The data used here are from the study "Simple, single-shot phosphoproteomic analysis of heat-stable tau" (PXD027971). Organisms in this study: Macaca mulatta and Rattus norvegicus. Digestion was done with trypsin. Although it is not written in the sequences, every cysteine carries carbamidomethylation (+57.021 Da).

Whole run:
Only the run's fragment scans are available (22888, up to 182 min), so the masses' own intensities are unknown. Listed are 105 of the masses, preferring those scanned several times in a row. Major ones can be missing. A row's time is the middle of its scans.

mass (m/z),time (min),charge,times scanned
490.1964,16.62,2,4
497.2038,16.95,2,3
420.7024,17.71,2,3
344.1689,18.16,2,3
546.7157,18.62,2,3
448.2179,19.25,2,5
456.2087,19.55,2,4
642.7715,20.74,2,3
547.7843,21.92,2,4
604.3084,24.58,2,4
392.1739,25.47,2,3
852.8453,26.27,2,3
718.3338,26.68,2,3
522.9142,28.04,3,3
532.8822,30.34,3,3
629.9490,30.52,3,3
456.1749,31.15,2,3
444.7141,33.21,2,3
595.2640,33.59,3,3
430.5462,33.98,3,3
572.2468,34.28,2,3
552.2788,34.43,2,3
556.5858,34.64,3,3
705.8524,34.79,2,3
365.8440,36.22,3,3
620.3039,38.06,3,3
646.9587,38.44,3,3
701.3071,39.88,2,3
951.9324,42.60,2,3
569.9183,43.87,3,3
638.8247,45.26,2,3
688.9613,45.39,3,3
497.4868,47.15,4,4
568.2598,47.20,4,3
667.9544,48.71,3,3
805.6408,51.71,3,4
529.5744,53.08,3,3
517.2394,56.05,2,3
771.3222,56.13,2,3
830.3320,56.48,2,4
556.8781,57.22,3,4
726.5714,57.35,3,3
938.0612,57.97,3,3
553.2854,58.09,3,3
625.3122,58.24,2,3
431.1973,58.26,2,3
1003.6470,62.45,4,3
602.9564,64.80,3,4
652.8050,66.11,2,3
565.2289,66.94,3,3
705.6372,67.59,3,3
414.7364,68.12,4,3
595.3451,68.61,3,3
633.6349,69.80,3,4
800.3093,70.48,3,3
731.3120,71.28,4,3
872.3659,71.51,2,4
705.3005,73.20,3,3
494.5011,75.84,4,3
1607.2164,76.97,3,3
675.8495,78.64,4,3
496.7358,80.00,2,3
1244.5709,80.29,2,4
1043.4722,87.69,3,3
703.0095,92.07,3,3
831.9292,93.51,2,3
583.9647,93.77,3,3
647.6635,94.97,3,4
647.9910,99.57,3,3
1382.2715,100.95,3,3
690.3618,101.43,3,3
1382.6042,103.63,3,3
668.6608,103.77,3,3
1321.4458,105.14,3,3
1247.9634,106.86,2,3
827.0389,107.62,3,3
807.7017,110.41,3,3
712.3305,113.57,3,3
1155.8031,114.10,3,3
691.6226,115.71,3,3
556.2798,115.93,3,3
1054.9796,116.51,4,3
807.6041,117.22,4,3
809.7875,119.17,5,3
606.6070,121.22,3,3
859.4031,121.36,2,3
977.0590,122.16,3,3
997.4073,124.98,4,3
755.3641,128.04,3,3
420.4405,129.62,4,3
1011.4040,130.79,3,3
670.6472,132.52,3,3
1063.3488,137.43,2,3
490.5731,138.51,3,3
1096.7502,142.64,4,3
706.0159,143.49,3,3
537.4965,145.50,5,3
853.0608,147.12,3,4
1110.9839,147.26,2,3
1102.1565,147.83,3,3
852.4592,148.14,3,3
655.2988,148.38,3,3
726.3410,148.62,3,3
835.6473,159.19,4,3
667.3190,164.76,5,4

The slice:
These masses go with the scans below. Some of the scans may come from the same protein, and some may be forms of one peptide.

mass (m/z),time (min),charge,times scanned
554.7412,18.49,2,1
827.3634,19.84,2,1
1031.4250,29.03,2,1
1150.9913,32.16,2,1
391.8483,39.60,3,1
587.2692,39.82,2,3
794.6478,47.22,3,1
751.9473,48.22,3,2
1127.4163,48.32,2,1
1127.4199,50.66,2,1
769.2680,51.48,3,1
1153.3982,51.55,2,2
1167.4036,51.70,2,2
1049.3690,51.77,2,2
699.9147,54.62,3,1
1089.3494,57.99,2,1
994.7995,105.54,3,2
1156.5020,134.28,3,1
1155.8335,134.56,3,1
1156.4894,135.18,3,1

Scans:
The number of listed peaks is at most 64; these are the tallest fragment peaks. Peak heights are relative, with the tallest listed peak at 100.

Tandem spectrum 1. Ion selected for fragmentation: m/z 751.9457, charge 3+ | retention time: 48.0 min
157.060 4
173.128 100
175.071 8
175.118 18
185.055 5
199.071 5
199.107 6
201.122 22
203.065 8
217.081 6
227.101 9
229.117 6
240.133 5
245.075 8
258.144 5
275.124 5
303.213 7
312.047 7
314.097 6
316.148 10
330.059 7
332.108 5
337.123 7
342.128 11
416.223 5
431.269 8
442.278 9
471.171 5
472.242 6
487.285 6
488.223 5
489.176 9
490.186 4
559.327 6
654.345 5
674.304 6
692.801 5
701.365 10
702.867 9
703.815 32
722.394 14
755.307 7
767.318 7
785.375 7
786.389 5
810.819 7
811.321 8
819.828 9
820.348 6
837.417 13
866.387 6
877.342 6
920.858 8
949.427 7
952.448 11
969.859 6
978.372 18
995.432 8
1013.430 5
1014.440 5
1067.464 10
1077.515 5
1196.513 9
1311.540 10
Possible identities:
* SLDSDES(+79.97)EDEDDDYQQKR [99%]
Labelled peaks: 173.128 is a2+ | 175.071 is int. DS-CO | 175.118 is y1+ | 185.055 is int. DS-H2O | 201.122 is b2+ | 203.065 is int. DS | 217.081 is int. DE-CO | 229.117 is int. LD | 245.075 is int. DE | 303.213 is y2+ | 314.097 is int. SDE-H2O | 316.148 is b3+ | 332.108 is int. SDE | 431.269 is y3+ | 559.327 is y4+ | 722.394 is y5+ | 755.307 is y12-H3PO4++ | 819.828 is y13-H3PO4++ | 837.417 is y6+ | 877.342 is y14-H3PO4++ | 920.858 is y15-H3PO4++ | 952.448 is y7+ | 978.372 is y16-H3PO4++ | 1067.464 is y8+ | 1196.513 is y9+ | 1311.540 is y10+

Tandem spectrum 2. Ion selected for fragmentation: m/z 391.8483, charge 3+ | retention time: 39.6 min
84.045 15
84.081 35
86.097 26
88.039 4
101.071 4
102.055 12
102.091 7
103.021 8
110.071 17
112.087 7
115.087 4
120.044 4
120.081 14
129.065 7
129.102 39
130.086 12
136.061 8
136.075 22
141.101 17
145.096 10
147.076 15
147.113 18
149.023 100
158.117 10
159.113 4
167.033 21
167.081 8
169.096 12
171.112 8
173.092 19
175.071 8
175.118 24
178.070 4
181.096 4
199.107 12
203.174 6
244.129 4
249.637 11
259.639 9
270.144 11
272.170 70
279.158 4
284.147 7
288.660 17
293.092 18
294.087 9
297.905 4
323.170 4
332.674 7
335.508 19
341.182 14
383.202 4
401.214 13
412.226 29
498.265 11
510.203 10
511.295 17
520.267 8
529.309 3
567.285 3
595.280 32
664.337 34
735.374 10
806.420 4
Possible identities:
* APTAAPS(+79.97)PEPR [99%]
Labelled peaks: 84.045 is imm E-H2O | 102.055 is imm E | 112.087 is imm R-NH3 | 141.101 is a2+ | 169.096 is b2+ | 175.118 is y1+ | 244.129 is int. TAA | 249.637 is y4++ | 270.144 is b3+ | 272.170 is y2+ | 284.147 is y5-H3PO4++ | 323.170 is b4-H2O+ | 332.674 is y6-H3PO4++ | 341.182 is b4+ | 383.202 is y3-H2O+ | 401.214 is y3+ | 498.265 is y4+ | 567.285 is y5-H3PO4+ | 664.337 is y6-H3PO4+ | 735.374 is y7-H3PO4+ | 806.420 is y8-H3PO4+

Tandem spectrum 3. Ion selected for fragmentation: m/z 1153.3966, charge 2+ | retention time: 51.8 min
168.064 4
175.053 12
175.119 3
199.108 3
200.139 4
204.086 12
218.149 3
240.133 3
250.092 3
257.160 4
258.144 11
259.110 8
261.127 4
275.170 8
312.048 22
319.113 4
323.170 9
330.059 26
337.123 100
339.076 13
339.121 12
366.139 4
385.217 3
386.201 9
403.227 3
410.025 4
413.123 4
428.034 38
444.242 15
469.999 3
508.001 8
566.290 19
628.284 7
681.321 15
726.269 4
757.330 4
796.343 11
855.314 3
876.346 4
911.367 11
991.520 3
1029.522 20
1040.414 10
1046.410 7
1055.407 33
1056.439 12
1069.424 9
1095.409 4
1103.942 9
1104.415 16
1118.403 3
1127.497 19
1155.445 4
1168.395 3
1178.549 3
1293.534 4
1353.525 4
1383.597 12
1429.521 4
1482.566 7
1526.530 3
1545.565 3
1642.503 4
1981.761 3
Possible identities:
* KSLDS(+79.97)DES(+79.97)EDEDDDYQQK [98%]
Labelled peaks: 199.108 is b2-NH3+ | 257.160 is y2-H2O+ | 258.144 is y2-NH3+ | 275.170 is y2+ | 385.217 is y3-H2O+ | 386.201 is y3-NH3+ | 403.227 is y3+ | 444.242 is b4+ | 566.290 is y4+ | 628.284 is b6-H3PO4+ | 681.321 is y5+ | 726.269 is b6+ | 757.330 is b7-H3PO4+ | 796.343 is y6+ | 855.314 is b7+ | 911.367 is y7+ | 1040.414 is y8+ | 1104.415 is prec-H3PO4++ | 1155.445 is y9+ | 1168.395 is b10-H3PO4+ | 1482.566 is y12-H3PO4+ | 1642.503 is b14-H3PO4+

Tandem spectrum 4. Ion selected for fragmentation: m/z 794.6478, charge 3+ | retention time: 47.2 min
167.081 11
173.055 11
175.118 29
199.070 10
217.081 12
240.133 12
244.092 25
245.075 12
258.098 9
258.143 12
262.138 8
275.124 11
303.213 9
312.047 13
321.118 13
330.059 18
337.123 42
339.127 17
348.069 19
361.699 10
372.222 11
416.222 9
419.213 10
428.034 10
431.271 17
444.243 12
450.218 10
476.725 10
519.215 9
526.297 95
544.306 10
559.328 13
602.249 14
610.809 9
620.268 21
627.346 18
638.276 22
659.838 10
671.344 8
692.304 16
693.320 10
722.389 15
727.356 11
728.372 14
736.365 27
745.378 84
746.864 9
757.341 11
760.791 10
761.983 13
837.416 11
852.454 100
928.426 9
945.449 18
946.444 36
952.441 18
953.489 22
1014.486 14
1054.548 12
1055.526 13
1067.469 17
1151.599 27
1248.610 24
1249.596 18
Compared with scan 1, the neutral mass is about 128.11 Da heavier. Recurring here: scan 1's y1+, y2+, y3+, y4+, y5+, y6+, y7+ and y8+. Moved by the same mass: that scan's b3+ to 444.243 (b4+ here).
Possible identities:
* KSLDS(+79.97)DESEDEDDDYQQKR [70%]
* KSLDSDES(+79.97)EDEDDDYQQKR [25%]
* KS(+79.97)LDSDESEDEDDDYQQKR [5%]
The fragments leave the site open.
Labelled peaks (first sequence): 175.118 is y1+ | 303.213 is y2+ | 361.699 is y5++ | 419.213 is y6++ | 431.271 is y3+ | 444.243 is b4+ | 476.725 is y7++ | 559.328 is y4+ | 722.389 is y5+ | 761.983 is prec-H3PO4+++ | 837.416 is y6+ | 952.441 is y7+ | 1067.469 is y8+

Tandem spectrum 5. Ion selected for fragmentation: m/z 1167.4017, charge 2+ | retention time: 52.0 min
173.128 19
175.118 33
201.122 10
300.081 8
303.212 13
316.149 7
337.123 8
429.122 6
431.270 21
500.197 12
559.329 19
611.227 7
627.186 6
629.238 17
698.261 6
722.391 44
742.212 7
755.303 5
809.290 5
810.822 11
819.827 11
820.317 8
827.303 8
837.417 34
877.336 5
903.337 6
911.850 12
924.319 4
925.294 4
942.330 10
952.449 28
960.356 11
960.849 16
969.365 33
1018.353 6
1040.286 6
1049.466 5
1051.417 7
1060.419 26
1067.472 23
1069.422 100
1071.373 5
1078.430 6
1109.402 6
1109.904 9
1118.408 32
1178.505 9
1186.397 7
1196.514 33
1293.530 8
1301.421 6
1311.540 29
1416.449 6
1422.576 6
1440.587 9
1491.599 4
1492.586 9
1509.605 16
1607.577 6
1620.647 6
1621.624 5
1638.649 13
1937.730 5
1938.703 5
Relative to scan 1, the neutral mass is about 79.97 Da heavier. Recurring here: scan 1's y3+, y4+, y5+, y6+, y7+, y8+, y9+ and y10+.
Possible identities:
* SLDS(+79.97)DES(+79.97)EDEDDDYQQKR [99%]
Labelled peaks: 173.128 is a2+ | 175.118 is y1+ | 201.122 is b2+ | 303.212 is y2+ | 316.149 is b3+ | 431.270 is y3+ | 500.197 is b5-H3PO4+ | 559.329 is y4+ | 629.238 is b6-H3PO4+ | 722.391 is y5+ | 755.303 is y12-H3PO4++ | 819.827 is y13-H3PO4++ | 837.417 is y6+ | 877.336 is y14-H3PO4++ | 952.449 is y7+ | 1018.353 is y16-H3PO4++ | 1049.466 is y8-H2O+ | 1067.472 is y8+ | 1118.408 is prec-H3PO4++ | 1178.505 is y9-H2O+ | 1196.514 is y9+ | 1293.530 is y10-H2O+ | 1311.540 is y10+ | 1422.576 is y11-H2O+ | 1440.587 is y11+ | 1509.605 is y12-H3PO4+ | 1607.577 is y12+ | 1638.649 is y13-H3PO4+

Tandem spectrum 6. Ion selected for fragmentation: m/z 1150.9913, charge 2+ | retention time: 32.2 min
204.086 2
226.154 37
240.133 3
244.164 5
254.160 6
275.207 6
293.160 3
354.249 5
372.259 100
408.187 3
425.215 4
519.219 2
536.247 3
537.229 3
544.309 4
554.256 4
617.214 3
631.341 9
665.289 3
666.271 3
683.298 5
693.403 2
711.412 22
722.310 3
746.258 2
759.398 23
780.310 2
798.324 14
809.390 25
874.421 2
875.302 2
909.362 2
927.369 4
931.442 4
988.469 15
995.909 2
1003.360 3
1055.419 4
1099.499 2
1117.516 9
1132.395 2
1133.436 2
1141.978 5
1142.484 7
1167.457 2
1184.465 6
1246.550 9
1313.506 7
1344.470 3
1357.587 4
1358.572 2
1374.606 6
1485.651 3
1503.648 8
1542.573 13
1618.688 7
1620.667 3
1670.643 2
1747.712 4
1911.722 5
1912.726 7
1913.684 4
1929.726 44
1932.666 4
Possible identities:
* (-17.03)-QKANEEDEQEEGGDGASGDPKK [99%]
Labelled peaks: 226.154 is int. PK | 240.133 is b2+ | 275.207 is y2+ | 293.160 is b3-H2O+ | 354.249 is y3-H2O+ | 372.259 is y3+ | 408.187 is b4-NH3+ | 425.215 is b4+ | 536.247 is b5-H2O+ | 537.229 is b5-NH3+ | 544.309 is y5+ | 554.256 is b5+ | 631.341 is y6+ | 665.289 is b6-H2O+ | 666.271 is b6-NH3+ | 683.298 is b6+ | 759.398 is y8+ | 780.310 is b7-H2O+ | 798.324 is b7+ | 874.421 is y9+ | 909.362 is b8-H2O+ | 927.369 is b8+ | 931.442 is y10+ | 988.469 is y11+ | 995.909 is y19++ | 1055.419 is b9+ | 1099.499 is y12-H2O+ | 1117.516 is y12+ | 1141.978 is prec-H2O++ | 1142.484 is prec-NH3++ | 1167.457 is b10-NH3+ | 1184.465 is b10+ | 1246.550 is y13+ | 1313.506 is b11+ | 1357.587 is y14-NH3+ | 1374.606 is y14+ | 1485.651 is y15-H2O+ | 1503.648 is y15+ | 1542.573 is b14+ | 1618.688 is y16+ | 1670.643 is b16+ | 1747.712 is y17+ | 1911.722 is b19-H2O+ | 1912.726 is b19-H2O+ isotope | 1929.726 is b19+

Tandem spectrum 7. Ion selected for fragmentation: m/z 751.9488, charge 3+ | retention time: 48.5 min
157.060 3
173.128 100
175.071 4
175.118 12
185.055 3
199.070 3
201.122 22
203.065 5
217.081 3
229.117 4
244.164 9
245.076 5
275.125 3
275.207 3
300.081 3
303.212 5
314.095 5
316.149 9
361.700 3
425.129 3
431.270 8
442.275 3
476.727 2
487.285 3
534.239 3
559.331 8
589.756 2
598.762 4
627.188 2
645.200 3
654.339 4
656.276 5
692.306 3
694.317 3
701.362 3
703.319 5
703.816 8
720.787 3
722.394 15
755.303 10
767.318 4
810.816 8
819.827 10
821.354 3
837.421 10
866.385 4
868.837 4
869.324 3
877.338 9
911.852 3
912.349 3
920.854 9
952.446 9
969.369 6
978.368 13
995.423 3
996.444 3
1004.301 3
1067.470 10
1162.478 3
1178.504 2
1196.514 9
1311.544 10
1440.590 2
Same precursor as scan 1. Shared peaks include scan 1's y3+, y4+, y5+, y6+, y7+, y8+, y9+ and y10+.
Possible identities:
* SLDSDES(+79.97)EDEDDDYQQKR [99%]
Labelled peaks: 173.128 is a2+ | 175.071 is int. DS-CO | 175.118 is y1+ | 185.055 is int. DS-H2O | 201.122 is b2+ | 203.065 is int. DS | 217.081 is int. DE-CO | 229.117 is int. LD | 245.076 is int. DE | 303.212 is y2+ | 316.149 is b3+ | 361.700 is y5++ | 431.270 is y3+ | 476.727 is y7++ | 534.239 is y8++ | 559.331 is y4+ | 589.756 is y9-H2O++ | 598.762 is y9++ | 656.276 is y10++ | 720.787 is y11++ | 722.394 is y5+ | 755.303 is y12-H3PO4++ | 819.827 is y13-H3PO4++ | 837.421 is y6+ | 877.338 is y14-H3PO4++ | 920.854 is y15-H3PO4++ | 952.446 is y7+ | 978.368 is y16-H3PO4++ | 1067.470 is y8+ | 1178.504 is y9-H2O+ | 1196.514 is y9+ | 1311.544 is y10+ | 1440.590 is y11+

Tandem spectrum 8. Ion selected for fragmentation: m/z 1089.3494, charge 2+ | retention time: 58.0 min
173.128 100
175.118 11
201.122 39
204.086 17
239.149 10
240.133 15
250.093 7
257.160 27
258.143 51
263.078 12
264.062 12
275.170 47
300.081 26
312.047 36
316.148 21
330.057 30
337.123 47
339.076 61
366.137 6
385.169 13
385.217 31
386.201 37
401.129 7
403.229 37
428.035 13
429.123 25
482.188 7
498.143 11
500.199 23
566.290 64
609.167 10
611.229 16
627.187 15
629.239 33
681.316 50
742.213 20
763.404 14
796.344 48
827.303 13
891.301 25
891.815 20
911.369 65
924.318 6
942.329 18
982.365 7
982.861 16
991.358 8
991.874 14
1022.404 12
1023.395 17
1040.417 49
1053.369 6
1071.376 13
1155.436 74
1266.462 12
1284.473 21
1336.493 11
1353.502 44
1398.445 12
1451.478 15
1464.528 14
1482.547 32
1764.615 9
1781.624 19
Compared with scan 3, the neutral mass is about 128.09 Da lighter. Recurring here: that scan's y2+, y3+, y4+, y5+, y6+, y7+, y8+ and y9+. Shifted by that mass: that scan's b4+ to 316.148 (b3+ here).
Possible identities:
* SLDS(+79.97)DES(+79.97)EDEDDDYQQK [99%]
Labelled peaks: 173.128 is a2+ | 201.122 is b2+ | 257.160 is y2-H2O+ | 258.143 is y2-NH3+ | 275.170 is y2+ | 316.148 is b3+ | 385.169 is b4-H3PO4+ | 385.217 is y3-H2O+ | 386.201 is y3-NH3+ | 403.229 is y3+ | 500.199 is b5-H3PO4+ | 566.290 is y4+ | 629.239 is b6-H3PO4+ | 681.316 is y5+ | 796.344 is y6+ | 911.369 is y7+ | 1022.404 is y8-H2O+ | 1040.417 is y8+ | 1155.436 is y9+ | 1266.462 is y10-H2O+ | 1284.473 is y10+ | 1353.502 is y11-H3PO4+ | 1451.478 is y11+ | 1482.547 is y12-H3PO4+

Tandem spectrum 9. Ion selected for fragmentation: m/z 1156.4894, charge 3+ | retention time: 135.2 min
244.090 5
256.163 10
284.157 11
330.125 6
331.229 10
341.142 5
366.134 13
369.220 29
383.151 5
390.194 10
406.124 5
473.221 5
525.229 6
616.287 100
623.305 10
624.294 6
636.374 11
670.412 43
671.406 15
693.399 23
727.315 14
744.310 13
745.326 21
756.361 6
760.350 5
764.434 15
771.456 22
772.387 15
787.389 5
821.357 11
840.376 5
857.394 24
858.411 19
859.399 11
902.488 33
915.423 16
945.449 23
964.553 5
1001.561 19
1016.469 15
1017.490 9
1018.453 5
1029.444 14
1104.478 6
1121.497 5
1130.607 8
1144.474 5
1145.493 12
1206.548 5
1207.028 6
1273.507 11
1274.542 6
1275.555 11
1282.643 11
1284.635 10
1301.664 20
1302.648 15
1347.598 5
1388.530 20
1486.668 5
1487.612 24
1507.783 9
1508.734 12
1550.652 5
Possible identities:
* EAINNVDTSSS(+79.97)DFTILQEM(+15.99)EEASLEPENEK at M+2 [20%]
* EAINNVDTS(+79.97)SSDFTILQEM(+15.99)EEASLEPENEK at M+2 [15%]
* EAINNVDTSS(+79.97)SDFTILQEM(+15.99)EEASLEPENEK at M+2 [15%]
* EAINNVDTSSSDFT(+79.97)ILQEM(+15.99)EEASLEPENEK at M+2 [10%]
The fragments leave the site open.
Labelled peaks (first sequence): 330.125 is int. EEA | 341.142 is int. PEN | 390.194 is y3+ | 406.124 is int. EM(+15.99)E | 473.221 is y8++ | 525.229 is b5-NH3+ | 616.287 is y5+ | 623.305 is b6-H2O+ | 624.294 is b6-NH3+ | 727.315 is y6-H2O+ | 745.326 is y6+ | 756.361 is b7+ | 840.376 is b8-NH3+ | 857.394 is b8+ | 858.411 is y7+ | 945.449 is y8+ | 1016.469 is y9+ | 1274.542 is y11+ | 1275.555 is y11+ isotope | 1550.652 is y13+

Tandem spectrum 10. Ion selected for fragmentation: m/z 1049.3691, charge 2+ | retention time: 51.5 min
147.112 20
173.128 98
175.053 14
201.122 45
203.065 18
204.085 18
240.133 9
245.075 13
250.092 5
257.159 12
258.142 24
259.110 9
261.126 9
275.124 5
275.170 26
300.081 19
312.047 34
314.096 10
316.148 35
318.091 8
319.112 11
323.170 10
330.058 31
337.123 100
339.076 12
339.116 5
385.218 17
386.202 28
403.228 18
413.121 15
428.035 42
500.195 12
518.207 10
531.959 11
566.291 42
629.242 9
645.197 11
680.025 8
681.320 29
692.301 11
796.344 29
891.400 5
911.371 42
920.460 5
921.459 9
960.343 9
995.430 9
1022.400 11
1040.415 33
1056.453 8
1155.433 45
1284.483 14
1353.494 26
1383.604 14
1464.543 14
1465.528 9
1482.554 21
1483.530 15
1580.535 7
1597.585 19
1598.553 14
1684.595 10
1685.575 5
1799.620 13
Against scan 8, this peptide measures about 79.96 Da lighter. Recurring here: that scan's y3+, y4+, y5+, y6+, y7+, y8+, y9+ and y10+.
Possible identities:
* SLDSDES(+79.97)EDEDDDYQQK [99%]
Labelled peaks: 147.112 is y1+ | 173.128 is a2+ | 201.122 is b2+ | 203.065 is int. DS | 245.075 is int. DE | 257.159 is y2-H2O+ | 258.142 is y2-NH3+ | 275.170 is y2+ | 300.081 is int. DSD-H2O | 316.148 is b3+ | 318.091 is int. DSD | 385.218 is y3-H2O+ | 386.202 is y3-NH3+ | 403.228 is y3+ | 500.195 is b5-H2O+ | 518.207 is b5+ | 566.291 is y4+ | 629.242 is b6-H2O+ | 681.320 is y5+ | 796.344 is y6+ | 911.371 is y7+ | 960.343 is b9-H3PO4+ | 1022.400 is y8-H2O+ | 1040.415 is y8+ | 1155.433 is y9+ | 1284.483 is y10+ | 1353.494 is y11-H3PO4+ | 1482.554 is y12-H3PO4+ | 1580.535 is y12+ | 1597.585 is y13-H3PO4+ | 1684.595 is y14-H3PO4+ | 1799.620 is y15-H3PO4+

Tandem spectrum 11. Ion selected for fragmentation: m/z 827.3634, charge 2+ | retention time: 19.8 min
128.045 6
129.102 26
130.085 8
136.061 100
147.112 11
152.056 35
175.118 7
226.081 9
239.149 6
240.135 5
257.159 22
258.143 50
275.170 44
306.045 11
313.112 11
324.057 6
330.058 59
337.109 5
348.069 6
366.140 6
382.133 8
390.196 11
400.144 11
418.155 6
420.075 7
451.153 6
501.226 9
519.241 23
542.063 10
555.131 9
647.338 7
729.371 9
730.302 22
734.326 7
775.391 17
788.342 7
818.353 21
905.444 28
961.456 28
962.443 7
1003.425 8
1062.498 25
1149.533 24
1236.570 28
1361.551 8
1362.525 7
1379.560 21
Possible identities:
* EGSGSSSTGEQKEDQK [99%]
Labelled peaks: 129.102 is y1-H2O+ | 130.085 is y1-NH3+ | 147.112 is y1+ | 257.159 is y2-H2O+ | 258.143 is y2-NH3+ | 275.170 is y2+ | 313.112 is b4-H2O+ | 390.196 is y3+ | 400.144 is b5-H2O+ | 418.155 is b5+ | 501.226 is y4-H2O+ | 519.241 is y4+ | 647.338 is y5+ | 734.326 is y14++ | 775.391 is y6+ | 818.353 is prec-H2O++ | 961.456 is y8+ | 1062.498 is y9+ | 1149.533 is y10+ | 1236.570 is y11+ | 1361.551 is b14-H2O+ | 1362.525 is b14-NH3+ | 1379.560 is b14+

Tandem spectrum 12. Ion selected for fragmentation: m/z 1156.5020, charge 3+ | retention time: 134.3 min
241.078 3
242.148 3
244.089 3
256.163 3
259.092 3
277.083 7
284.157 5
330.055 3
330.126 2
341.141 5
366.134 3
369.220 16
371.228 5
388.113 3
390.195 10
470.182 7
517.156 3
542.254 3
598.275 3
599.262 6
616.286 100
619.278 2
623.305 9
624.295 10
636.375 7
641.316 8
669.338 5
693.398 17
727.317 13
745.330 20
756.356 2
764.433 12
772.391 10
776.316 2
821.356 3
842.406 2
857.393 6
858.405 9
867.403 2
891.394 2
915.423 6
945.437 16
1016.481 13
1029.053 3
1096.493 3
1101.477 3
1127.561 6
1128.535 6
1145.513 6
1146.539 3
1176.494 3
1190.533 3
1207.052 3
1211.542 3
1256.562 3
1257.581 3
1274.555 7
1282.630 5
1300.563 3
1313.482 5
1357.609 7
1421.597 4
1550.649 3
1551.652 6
Possible identities:
* EAINNVDTS(+79.97)SSDFTILQEM(+15.99)EEASLEPENEK at M+2 [35%]
* EAINNVDTSS(+79.97)SDFTILQEM(+15.99)EEASLEPENEK at M+2 [35%]
* EAINNVDTSSS(+79.97)DFTILQEM(+15.99)EEASLEPENEK at M+2 [20%]
* EAINNVDTSSSDFT(+79.97)ILQEM(+15.99)EEASLEPENEK at M+2 [5%]
The fragments leave the site open.
Labelled peaks (first sequence): 241.078 is int. EE-H2O | 242.148 is int. LQ | 244.089 is int. EN | 259.092 is int. EE | 277.083 is int. EM(+15.99) | 330.126 is int. EEA | 341.141 is int. PEN | 390.195 is y3+ | 470.182 is int. EPEN | 542.254 is b5+ | 598.275 is y5-H2O+ | 599.262 is y5-NH3+ | 616.286 is y5+ | 623.305 is b6-H2O+ | 624.295 is b6-NH3+ | 641.316 is b6+ | 727.317 is y6-H2O+ | 745.330 is y6+ | 756.356 is b7+ | 857.393 is b8+ | 858.405 is y7+ | 945.437 is y8+ | 1016.481 is y9+ | 1145.513 is y10+ | 1256.562 is y11-H2O+ | 1274.555 is y11+ | 1313.482 is b12+ | 1421.597 is y12+ | 1550.649 is y13+ | 1551.652 is y13+ isotope

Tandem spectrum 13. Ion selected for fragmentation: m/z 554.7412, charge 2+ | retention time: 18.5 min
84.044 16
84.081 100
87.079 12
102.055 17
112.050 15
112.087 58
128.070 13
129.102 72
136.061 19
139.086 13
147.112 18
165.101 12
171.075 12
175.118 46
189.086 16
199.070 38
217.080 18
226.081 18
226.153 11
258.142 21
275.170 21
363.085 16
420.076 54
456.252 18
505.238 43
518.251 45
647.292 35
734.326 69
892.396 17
Possible identities:
* ESSASEGADQK [99%]
Labelled peaks: 84.044 is imm E-H2O | 84.081 is imm K-NH3 | 102.055 is a1+ | 129.102 is y1-H2O+ | 147.112 is y1+ | 189.086 is a2+ | 199.070 is b2-H2O+ | 217.080 is b2+ | 258.142 is y2-NH3+ | 275.170 is y2+ | 518.251 is y5+ | 647.292 is y6+ | 734.326 is y7+ | 892.396 is y9+

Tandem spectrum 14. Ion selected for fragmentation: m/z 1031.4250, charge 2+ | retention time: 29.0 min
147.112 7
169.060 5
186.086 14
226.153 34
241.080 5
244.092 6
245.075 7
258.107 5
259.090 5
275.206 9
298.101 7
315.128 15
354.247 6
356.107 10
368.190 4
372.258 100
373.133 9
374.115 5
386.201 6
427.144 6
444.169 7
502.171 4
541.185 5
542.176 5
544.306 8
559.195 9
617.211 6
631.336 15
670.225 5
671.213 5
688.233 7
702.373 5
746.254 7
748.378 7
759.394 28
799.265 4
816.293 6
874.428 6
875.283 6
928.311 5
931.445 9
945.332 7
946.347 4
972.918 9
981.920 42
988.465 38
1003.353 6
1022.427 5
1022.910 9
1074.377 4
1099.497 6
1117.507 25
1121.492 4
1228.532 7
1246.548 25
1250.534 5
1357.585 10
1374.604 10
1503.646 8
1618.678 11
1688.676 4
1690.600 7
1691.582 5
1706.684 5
Compared with scan 6, the neutral mass is about 239.13 Da lighter. Recurring here: that scan's y9+, y10+, y11+, y12+, y13+, y14+, y15+ and y16+. Shifted by that mass: scan 6's b4+ to 186.086 (b2+ here), b5+ to 315.128 (b3+ here), b6+ to 444.169 (b4+ here), b7+ to 559.195 (b5+ here), b8+ to 688.233 (b6+ here).
Possible identities:
* ANEEDEQEEGGDGASGDPKK [99%]
Labelled peaks: 147.112 is y1+ | 169.060 is b2-NH3+ | 186.086 is b2+ | 226.153 is int. PK | 241.080 is int. EE-H2O | 244.092 is int. NE | 245.075 is int. ED | 258.107 is int. EQ | 259.090 is int. EE | 275.206 is y2+ | 298.101 is b3-NH3+ | 315.128 is b3+ | 354.247 is y3-H2O+ | 356.107 is int. EED-H2O | 372.258 is y3+ | 373.133 is int. NEE | 374.115 is int. EED | 427.144 is b4-NH3+ | 444.169 is b4+ | 502.171 is int. EDEQ | 541.185 is b5-H2O+ | 542.176 is b5-NH3+ | 544.306 is y5+ | 559.195 is b5+ | 631.336 is y6+ | 670.225 is b6-H2O+ | 671.213 is b6-NH3+ | 688.233 is b6+ | 702.373 is y7+ | 759.394 is y8+ | 799.265 is b7-NH3+ | 816.293 is b7+ | 874.428 is y9+ | 928.311 is b8-NH3+ | 931.445 is y10+ | 945.332 is b8+ | 988.465 is y11+ | 1022.427 is prec-H2O++ | 1022.910 is prec-NH3++ | 1074.377 is b9+ | 1099.497 is y12-H2O+ | 1117.507 is y12+ | 1228.532 is y13-H2O+ | 1246.548 is y13+ | 1357.585 is y14-NH3+ | 1374.604 is y14+ | 1503.646 is y15+ | 1618.678 is y16+ | 1690.600 is b17+

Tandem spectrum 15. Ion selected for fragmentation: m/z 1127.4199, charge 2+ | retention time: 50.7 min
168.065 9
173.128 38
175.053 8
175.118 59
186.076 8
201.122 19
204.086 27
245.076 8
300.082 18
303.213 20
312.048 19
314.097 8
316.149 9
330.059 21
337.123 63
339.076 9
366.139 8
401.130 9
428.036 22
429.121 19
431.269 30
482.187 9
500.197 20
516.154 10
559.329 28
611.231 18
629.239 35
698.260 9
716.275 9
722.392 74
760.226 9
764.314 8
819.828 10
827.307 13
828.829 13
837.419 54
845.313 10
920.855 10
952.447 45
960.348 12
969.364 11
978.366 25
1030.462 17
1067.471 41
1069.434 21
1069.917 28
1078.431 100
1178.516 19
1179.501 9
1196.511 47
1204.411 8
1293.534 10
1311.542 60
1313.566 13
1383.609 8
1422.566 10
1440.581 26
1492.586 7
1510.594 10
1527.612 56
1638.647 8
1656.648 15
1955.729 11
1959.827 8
The same neutral mass as scan 7, in a different charge state, but 2 min later. A modification may sit on another residue here, which would move the fragments between the two sites. Shared peaks include scan 7's y4+, y5+, y6+, y7+, y8+, y9+, y10+ and y11+.
Possible identities:
* SLDS(+79.97)DESEDEDDDYQQKR [99%]
Labelled peaks: 173.128 is a2+ | 175.118 is y1+ | 201.122 is b2+ | 245.076 is int. DE | 303.213 is y2+ | 316.149 is b3+ | 431.269 is y3+ | 500.197 is b5-H3PO4+ | 559.329 is y4+ | 629.239 is b6-H3PO4+ | 716.275 is b7-H3PO4+ | 722.392 is y5+ | 764.314 is y12++ | 819.828 is y13-H2O++ | 828.829 is y13++ | 837.419 is y6+ | 845.313 is b8-H3PO4+ | 920.855 is y15-H3PO4++ | 952.447 is y7+ | 960.348 is b9-H3PO4+ | 978.366 is y16-H3PO4++ | 1067.471 is y8+ | 1078.431 is prec-H3PO4++ | 1196.511 is y9+ | 1204.411 is b11-H3PO4+ | 1293.534 is y10-H2O+ | 1311.542 is y10+ | 1422.566 is y11-H2O+ | 1440.581 is y11+ | 1510.594 is y12-NH3+ | 1527.612 is y12+ | 1638.647 is y13-H2O+ | 1656.648 is y13+ | 1955.729 is y16-H3PO4+

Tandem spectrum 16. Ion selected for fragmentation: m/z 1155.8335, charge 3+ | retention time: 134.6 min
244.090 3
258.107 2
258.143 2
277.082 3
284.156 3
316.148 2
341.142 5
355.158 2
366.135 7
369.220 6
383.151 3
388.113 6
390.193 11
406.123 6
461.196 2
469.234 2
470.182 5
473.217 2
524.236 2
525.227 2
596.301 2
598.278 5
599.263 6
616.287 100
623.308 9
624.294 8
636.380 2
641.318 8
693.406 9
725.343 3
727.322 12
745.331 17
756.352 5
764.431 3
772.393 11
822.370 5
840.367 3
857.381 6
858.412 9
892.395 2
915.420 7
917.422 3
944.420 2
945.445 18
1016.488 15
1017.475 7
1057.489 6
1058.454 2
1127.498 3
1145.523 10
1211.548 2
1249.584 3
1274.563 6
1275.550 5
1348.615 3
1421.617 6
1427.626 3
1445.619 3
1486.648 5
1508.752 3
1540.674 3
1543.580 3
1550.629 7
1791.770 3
Possible identities:
* EAINNVDTSSS(+79.97)DFTILQEM(+15.99)EEASLEPENEK [40%]
* EAINNVDTSS(+79.97)SDFTILQEM(+15.99)EEASLEPENEK [35%]
* EAINNVDTSSSDFT(+79.97)ILQEM(+15.99)EEASLEPENEK [10%]
The fragments leave the site open.
Labelled peaks (first sequence): 244.090 is int. EN | 258.107 is int. QE | 258.143 is y2-H2O+ | 277.082 is int. EM(+15.99) | 316.148 is int. VDT | 341.142 is int. PEN | 388.113 is int. EM(+15.99)E-H2O | 390.193 is y3+ | 406.123 is int. EM(+15.99)E | 470.182 is int. EPEN | 473.217 is y8++ | 524.236 is b5-H2O+ | 525.227 is b5-NH3+ | 598.278 is y5-H2O+ | 599.263 is y5-NH3+ | 616.287 is y5+ | 623.308 is b6-H2O+ | 624.294 is b6-NH3+ | 641.318 is b6+ | 727.322 is y6-H2O+ | 745.331 is y6+ | 756.352 is b7+ | 840.367 is b8-NH3+ | 857.381 is b8+ | 858.412 is y7+ | 944.420 is b9+ | 945.445 is y8+ | 1016.488 is y9+ | 1127.498 is y10-H2O+ | 1145.523 is y10+ | 1274.563 is y11+ | 1421.617 is y12+ | 1486.648 is y13-CH4SO+ | 1543.580 is b14-H2O+ | 1550.629 is y13+ | 1791.770 is y15+

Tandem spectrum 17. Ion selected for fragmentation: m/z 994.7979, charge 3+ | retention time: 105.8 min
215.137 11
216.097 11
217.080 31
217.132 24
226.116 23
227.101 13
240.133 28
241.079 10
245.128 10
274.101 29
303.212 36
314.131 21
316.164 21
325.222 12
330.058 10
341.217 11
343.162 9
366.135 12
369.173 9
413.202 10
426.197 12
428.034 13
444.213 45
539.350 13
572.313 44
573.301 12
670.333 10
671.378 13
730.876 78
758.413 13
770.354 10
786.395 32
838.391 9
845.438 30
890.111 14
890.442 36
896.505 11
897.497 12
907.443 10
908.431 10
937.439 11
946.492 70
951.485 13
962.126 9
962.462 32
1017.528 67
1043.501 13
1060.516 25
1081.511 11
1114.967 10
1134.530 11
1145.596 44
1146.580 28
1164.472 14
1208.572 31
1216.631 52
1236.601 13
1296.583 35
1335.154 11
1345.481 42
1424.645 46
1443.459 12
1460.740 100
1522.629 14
Possible identities:
* SEPVKEEGS(+79.97)ELEQPFAQATSSVGPDRK [99%]
Labelled peaks: 217.080 is b2+ | 217.132 is int. PF-CO | 226.116 is int. QP | 227.101 is int. EP | 245.128 is int. PF | 303.212 is y2+ | 314.131 is b3+ | 316.164 is int. PFA | 325.222 is int. PVK | 369.173 is int. VGPD | 413.202 is b4+ | 572.313 is y5+ | 573.301 is y11++ | 670.333 is b6+ | 671.378 is y6+ | 730.876 is y14++ | 758.413 is y7+ | 786.395 is y15-NH3++ | 838.391 is b8-H2O+ | 845.438 is y8+ | 907.443 is y17-NH3++ | 946.492 is y9+ | 962.126 is prec-H3PO4+++ | 1017.528 is y10+ | 1043.501 is y20-H3PO4++ | 1145.596 is y11+ | 1216.631 is y12+ | 1236.601 is y23-H3PO4++ | 1296.583 is b12-H3PO4+ | 1424.645 is b13-H3PO4+ | 1460.740 is y14+ | 1522.629 is b13+

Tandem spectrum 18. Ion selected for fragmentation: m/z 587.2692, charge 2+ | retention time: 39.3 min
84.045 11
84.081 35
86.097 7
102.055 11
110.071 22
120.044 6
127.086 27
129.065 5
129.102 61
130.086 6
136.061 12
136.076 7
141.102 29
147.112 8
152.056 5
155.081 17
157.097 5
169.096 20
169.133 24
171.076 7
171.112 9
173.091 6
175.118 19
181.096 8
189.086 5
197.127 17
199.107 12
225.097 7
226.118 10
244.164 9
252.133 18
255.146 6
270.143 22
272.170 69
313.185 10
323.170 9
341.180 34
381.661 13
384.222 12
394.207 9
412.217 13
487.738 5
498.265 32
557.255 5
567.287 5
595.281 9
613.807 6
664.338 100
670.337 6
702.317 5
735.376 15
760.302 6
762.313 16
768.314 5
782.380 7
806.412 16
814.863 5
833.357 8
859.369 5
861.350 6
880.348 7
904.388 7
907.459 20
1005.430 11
Same neutral mass as scan 2, in a different charge state and at about the same time. Shared peaks include scan 2's b2+, b3+, b4+, y1+, y2+ and y4+.
Possible identities:
* APTAAPS(+79.97)PEPR [99%]
Labelled peaks: 84.045 is imm E-H2O | 102.055 is imm E | 141.102 is a2+ | 155.081 is int. TA-H2O | 169.096 is b2+ | 171.112 is int. PT-CO | 173.091 is int. TA | 175.118 is y1+ | 181.096 is int. PT-H2O | 199.107 is int. PT | 252.133 is b3-H2O+ | 255.146 is y2-NH3+ | 270.143 is b3+ | 272.170 is y2+ | 313.185 is a4+ | 323.170 is b4-H2O+ | 341.180 is b4+ | 381.661 is y6++ | 384.222 is a5+ | 394.207 is b5-H2O+ | 412.217 is b5+ | 498.265 is y4+ | 567.287 is y5-H3PO4+ | 664.338 is y6-H3PO4+ | 735.376 is y7-H3PO4+ | 762.313 is y6+ | 806.412 is y8-H3PO4+ | 833.357 is y7+ | 904.388 is y8+ | 907.459 is y9-H3PO4+ | 1005.430 is y9+

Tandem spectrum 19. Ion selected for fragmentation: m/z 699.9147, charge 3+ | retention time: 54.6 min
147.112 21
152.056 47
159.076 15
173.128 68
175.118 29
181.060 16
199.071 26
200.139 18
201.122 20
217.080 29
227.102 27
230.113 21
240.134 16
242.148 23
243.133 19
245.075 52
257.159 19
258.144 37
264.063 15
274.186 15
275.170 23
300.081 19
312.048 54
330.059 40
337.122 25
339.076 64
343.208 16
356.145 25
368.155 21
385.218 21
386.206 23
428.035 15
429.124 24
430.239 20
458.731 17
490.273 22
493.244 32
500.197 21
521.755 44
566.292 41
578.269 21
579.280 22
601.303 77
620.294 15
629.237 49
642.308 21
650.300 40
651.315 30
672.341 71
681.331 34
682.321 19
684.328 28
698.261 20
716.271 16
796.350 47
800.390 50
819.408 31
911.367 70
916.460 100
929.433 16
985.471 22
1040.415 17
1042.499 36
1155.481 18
The same neutral mass as scan 10, in a different charge state, but 3 min later. A modification may sit on another residue here, which would move the fragments between the two sites. The peaks in common include scan 10's b2+, y1+, y2+, y4+, y6+, y7+ and y8+.
Possible identities:
* SLDS(+79.97)DESEDEDDDYQQK [75%]
* SLDSDES(+79.97)EDEDDDYQQK [15%]
* S(+79.97)LDSDESEDEDDDYQQK [10%]
The fragments leave the site open.
Labelled peaks (first sequence): 147.112 is y1+ | 173.128 is a2+ | 201.122 is b2+ | 257.159 is y2-H2O+ | 258.144 is y2-NH3+ | 275.170 is y2+ | 385.218 is y3-H2O+ | 386.206 is y3-NH3+ | 500.197 is b5-H3PO4+ | 566.292 is y4+ | 629.237 is b6-H3PO4+ | 716.271 is b7-H3PO4+ | 796.350 is y6+ | 911.367 is y7+ | 1040.415 is y8+

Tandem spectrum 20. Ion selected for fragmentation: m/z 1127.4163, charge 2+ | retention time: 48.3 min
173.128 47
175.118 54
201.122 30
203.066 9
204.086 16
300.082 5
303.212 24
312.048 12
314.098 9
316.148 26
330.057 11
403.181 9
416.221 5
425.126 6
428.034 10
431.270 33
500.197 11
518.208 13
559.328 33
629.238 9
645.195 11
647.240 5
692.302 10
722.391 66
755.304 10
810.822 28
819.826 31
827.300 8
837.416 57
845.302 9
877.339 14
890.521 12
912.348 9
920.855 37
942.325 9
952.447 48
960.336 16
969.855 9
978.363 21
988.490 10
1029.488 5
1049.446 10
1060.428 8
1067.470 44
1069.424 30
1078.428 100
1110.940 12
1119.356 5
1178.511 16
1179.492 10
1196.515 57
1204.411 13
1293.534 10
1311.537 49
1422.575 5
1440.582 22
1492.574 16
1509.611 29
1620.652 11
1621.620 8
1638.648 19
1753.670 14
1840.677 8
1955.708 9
Same neutral mass as scan 1, in a different charge state and at about the same time. The peaks in common include that scan's y3+, y4+, y5+, y6+, y7+, y8+, y9+ and y10+.
Possible identities:
* SLDSDES(+79.97)EDEDDDYQQKR [99%]
Labelled peaks: 173.128 is a2+ | 175.118 is y1+ | 201.122 is b2+ | 203.066 is int. DS | 303.212 is y2+ | 316.148 is b3+ | 403.181 is b4+ | 431.270 is y3+ | 500.197 is b5-H2O+ | 518.208 is b5+ | 559.328 is y4+ | 629.238 is b6-H2O+ | 722.391 is y5+ | 755.304 is y12-H3PO4++ | 819.826 is y13-H3PO4++ | 837.416 is y6+ | 877.339 is y14-H3PO4++ | 920.855 is y15-H3PO4++ | 952.447 is y7+ | 960.336 is b9-H3PO4+ | 978.363 is y16-H3PO4++ | 1067.470 is y8+ | 1078.428 is prec-H3PO4++ | 1178.511 is y9-H2O+ | 1179.492 is y9-NH3+ | 1196.515 is y9+ | 1204.411 is b11-H3PO4+ | 1293.534 is y10-H2O+ | 1311.537 is y10+ | 1422.575 is y11-H2O+ | 1440.582 is y11+ | 1509.611 is y12-H3PO4+ | 1638.648 is y13-H3PO4+ | 1753.670 is y14-H3PO4+

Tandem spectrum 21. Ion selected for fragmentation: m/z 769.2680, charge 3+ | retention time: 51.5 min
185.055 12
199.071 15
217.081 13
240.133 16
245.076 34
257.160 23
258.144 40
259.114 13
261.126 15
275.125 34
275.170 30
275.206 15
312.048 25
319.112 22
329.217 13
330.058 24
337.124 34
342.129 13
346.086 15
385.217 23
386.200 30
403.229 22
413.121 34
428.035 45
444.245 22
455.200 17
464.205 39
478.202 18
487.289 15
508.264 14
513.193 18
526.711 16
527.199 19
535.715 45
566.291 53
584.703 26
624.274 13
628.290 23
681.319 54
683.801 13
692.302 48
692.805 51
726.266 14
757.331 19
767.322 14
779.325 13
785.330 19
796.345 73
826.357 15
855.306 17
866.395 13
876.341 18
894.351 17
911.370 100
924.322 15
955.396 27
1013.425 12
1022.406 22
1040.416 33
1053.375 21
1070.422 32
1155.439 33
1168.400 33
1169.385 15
The same neutral mass as scan 3, in a different charge state and at about the same time. The peaks in common include that scan's y2+, y3+, y4+, y5+, y6+, y7+, y8+ and y9+.
Possible identities:
* KSLDS(+79.97)DES(+79.97)EDEDDDYQQK [95%]
Labelled peaks: 217.081 is int. DE-CO | 245.076 is int. DE | 257.160 is y2-H2O+ | 258.144 is y2-NH3+ | 275.170 is y2+ | 329.217 is b3+ | 346.086 is int. DDD | 385.217 is y3-H2O+ | 386.200 is y3-NH3+ | 403.229 is y3+ | 444.245 is b4+ | 566.291 is y4+ | 584.703 is b10-H3PO4++ | 628.290 is b6-H3PO4+ | 681.319 is y5+ | 726.266 is b6+ | 757.331 is b7-H3PO4+ | 779.325 is y6-NH3+ | 796.345 is y6+ | 855.306 is b7+ | 894.351 is y7-NH3+ | 911.370 is y7+ | 1022.406 is y8-H2O+ | 1040.416 is y8+ | 1053.375 is b9-H3PO4+ | 1155.439 is y9+ | 1168.400 is b10-H3PO4+

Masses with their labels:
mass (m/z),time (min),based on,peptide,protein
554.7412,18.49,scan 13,ESSASEGADQK,Safb
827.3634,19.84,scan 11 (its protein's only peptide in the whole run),EGSGSSSTGEQKEDQK,Hspa9 (rests on one peptide)
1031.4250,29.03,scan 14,ANEEDEQEEGGDGASGDPKK,Pdap1
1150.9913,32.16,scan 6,(-17.03)-QKANEEDEQEEGGDGASGDPKK,Pdap1
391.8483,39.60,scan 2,APTAAPS(+79.97)PEPR,Safb
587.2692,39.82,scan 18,APTAAPS(+79.97)PEPR,Safb
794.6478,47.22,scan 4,KSLDS(+79.97)DESEDEDDDYQQKR (site uncertain),Pdap1
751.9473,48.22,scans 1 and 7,SLDSDES(+79.97)EDEDDDYQQKR,Pdap1
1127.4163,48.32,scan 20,SLDSDES(+79.97)EDEDDDYQQKR,Pdap1
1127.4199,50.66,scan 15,SLDS(+79.97)DESEDEDDDYQQKR,Pdap1
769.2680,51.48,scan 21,KSLDS(+79.97)DES(+79.97)EDEDDDYQQK,Pdap1
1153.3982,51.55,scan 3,KSLDS(+79.97)DES(+79.97)EDEDDDYQQK,Pdap1
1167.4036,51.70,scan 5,SLDS(+79.97)DES(+79.97)EDEDDDYQQKR,Pdap1
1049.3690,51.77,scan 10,SLDSDES(+79.97)EDEDDDYQQK,Pdap1
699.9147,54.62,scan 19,SLDS(+79.97)DESEDEDDDYQQK (site uncertain),Pdap1
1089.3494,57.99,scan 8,SLDS(+79.97)DES(+79.97)EDEDDDYQQK,Pdap1
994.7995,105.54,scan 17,SEPVKEEGS(+79.97)ELEQPFAQATSSVGPDRK,Safb
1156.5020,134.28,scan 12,EAINNVDTS(+79.97)SSDFTILQEM(+15.99)EEASLEPENEK at M+2 (site uncertain),Safb
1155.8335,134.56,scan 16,EAINNVDTSSS(+79.97)DFTILQEM(+15.99)EEASLEPENEK (site uncertain),Safb
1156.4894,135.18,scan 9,EAINNVDTSSS(+79.97)DFTILQEM(+15.99)EEASLEPENEK at M+2 (only a guess),"Safb, if the peptide is right"

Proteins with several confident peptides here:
- Scans 1, 3, 4, 5, 6, 7, 8, 10, 14, 15, 19, 20 and 21: 6 peptides of 28 kDa heat- and acid-stable phosphoprotein (Pdap1, Q62785, Rattus norvegicus). These scans cover residues 32-53 and 56-74 of its 181 residues.
- Scans 2, 12, 13, 16, 17 and 18: 4 peptides of Scaffold attachment factor B1 (Safb, O88453, Rattus norvegicus). These scans cover residues 186-215, 226-252, 360-370 and 393-403 of its 931 residues. Scan 9 may belong here too.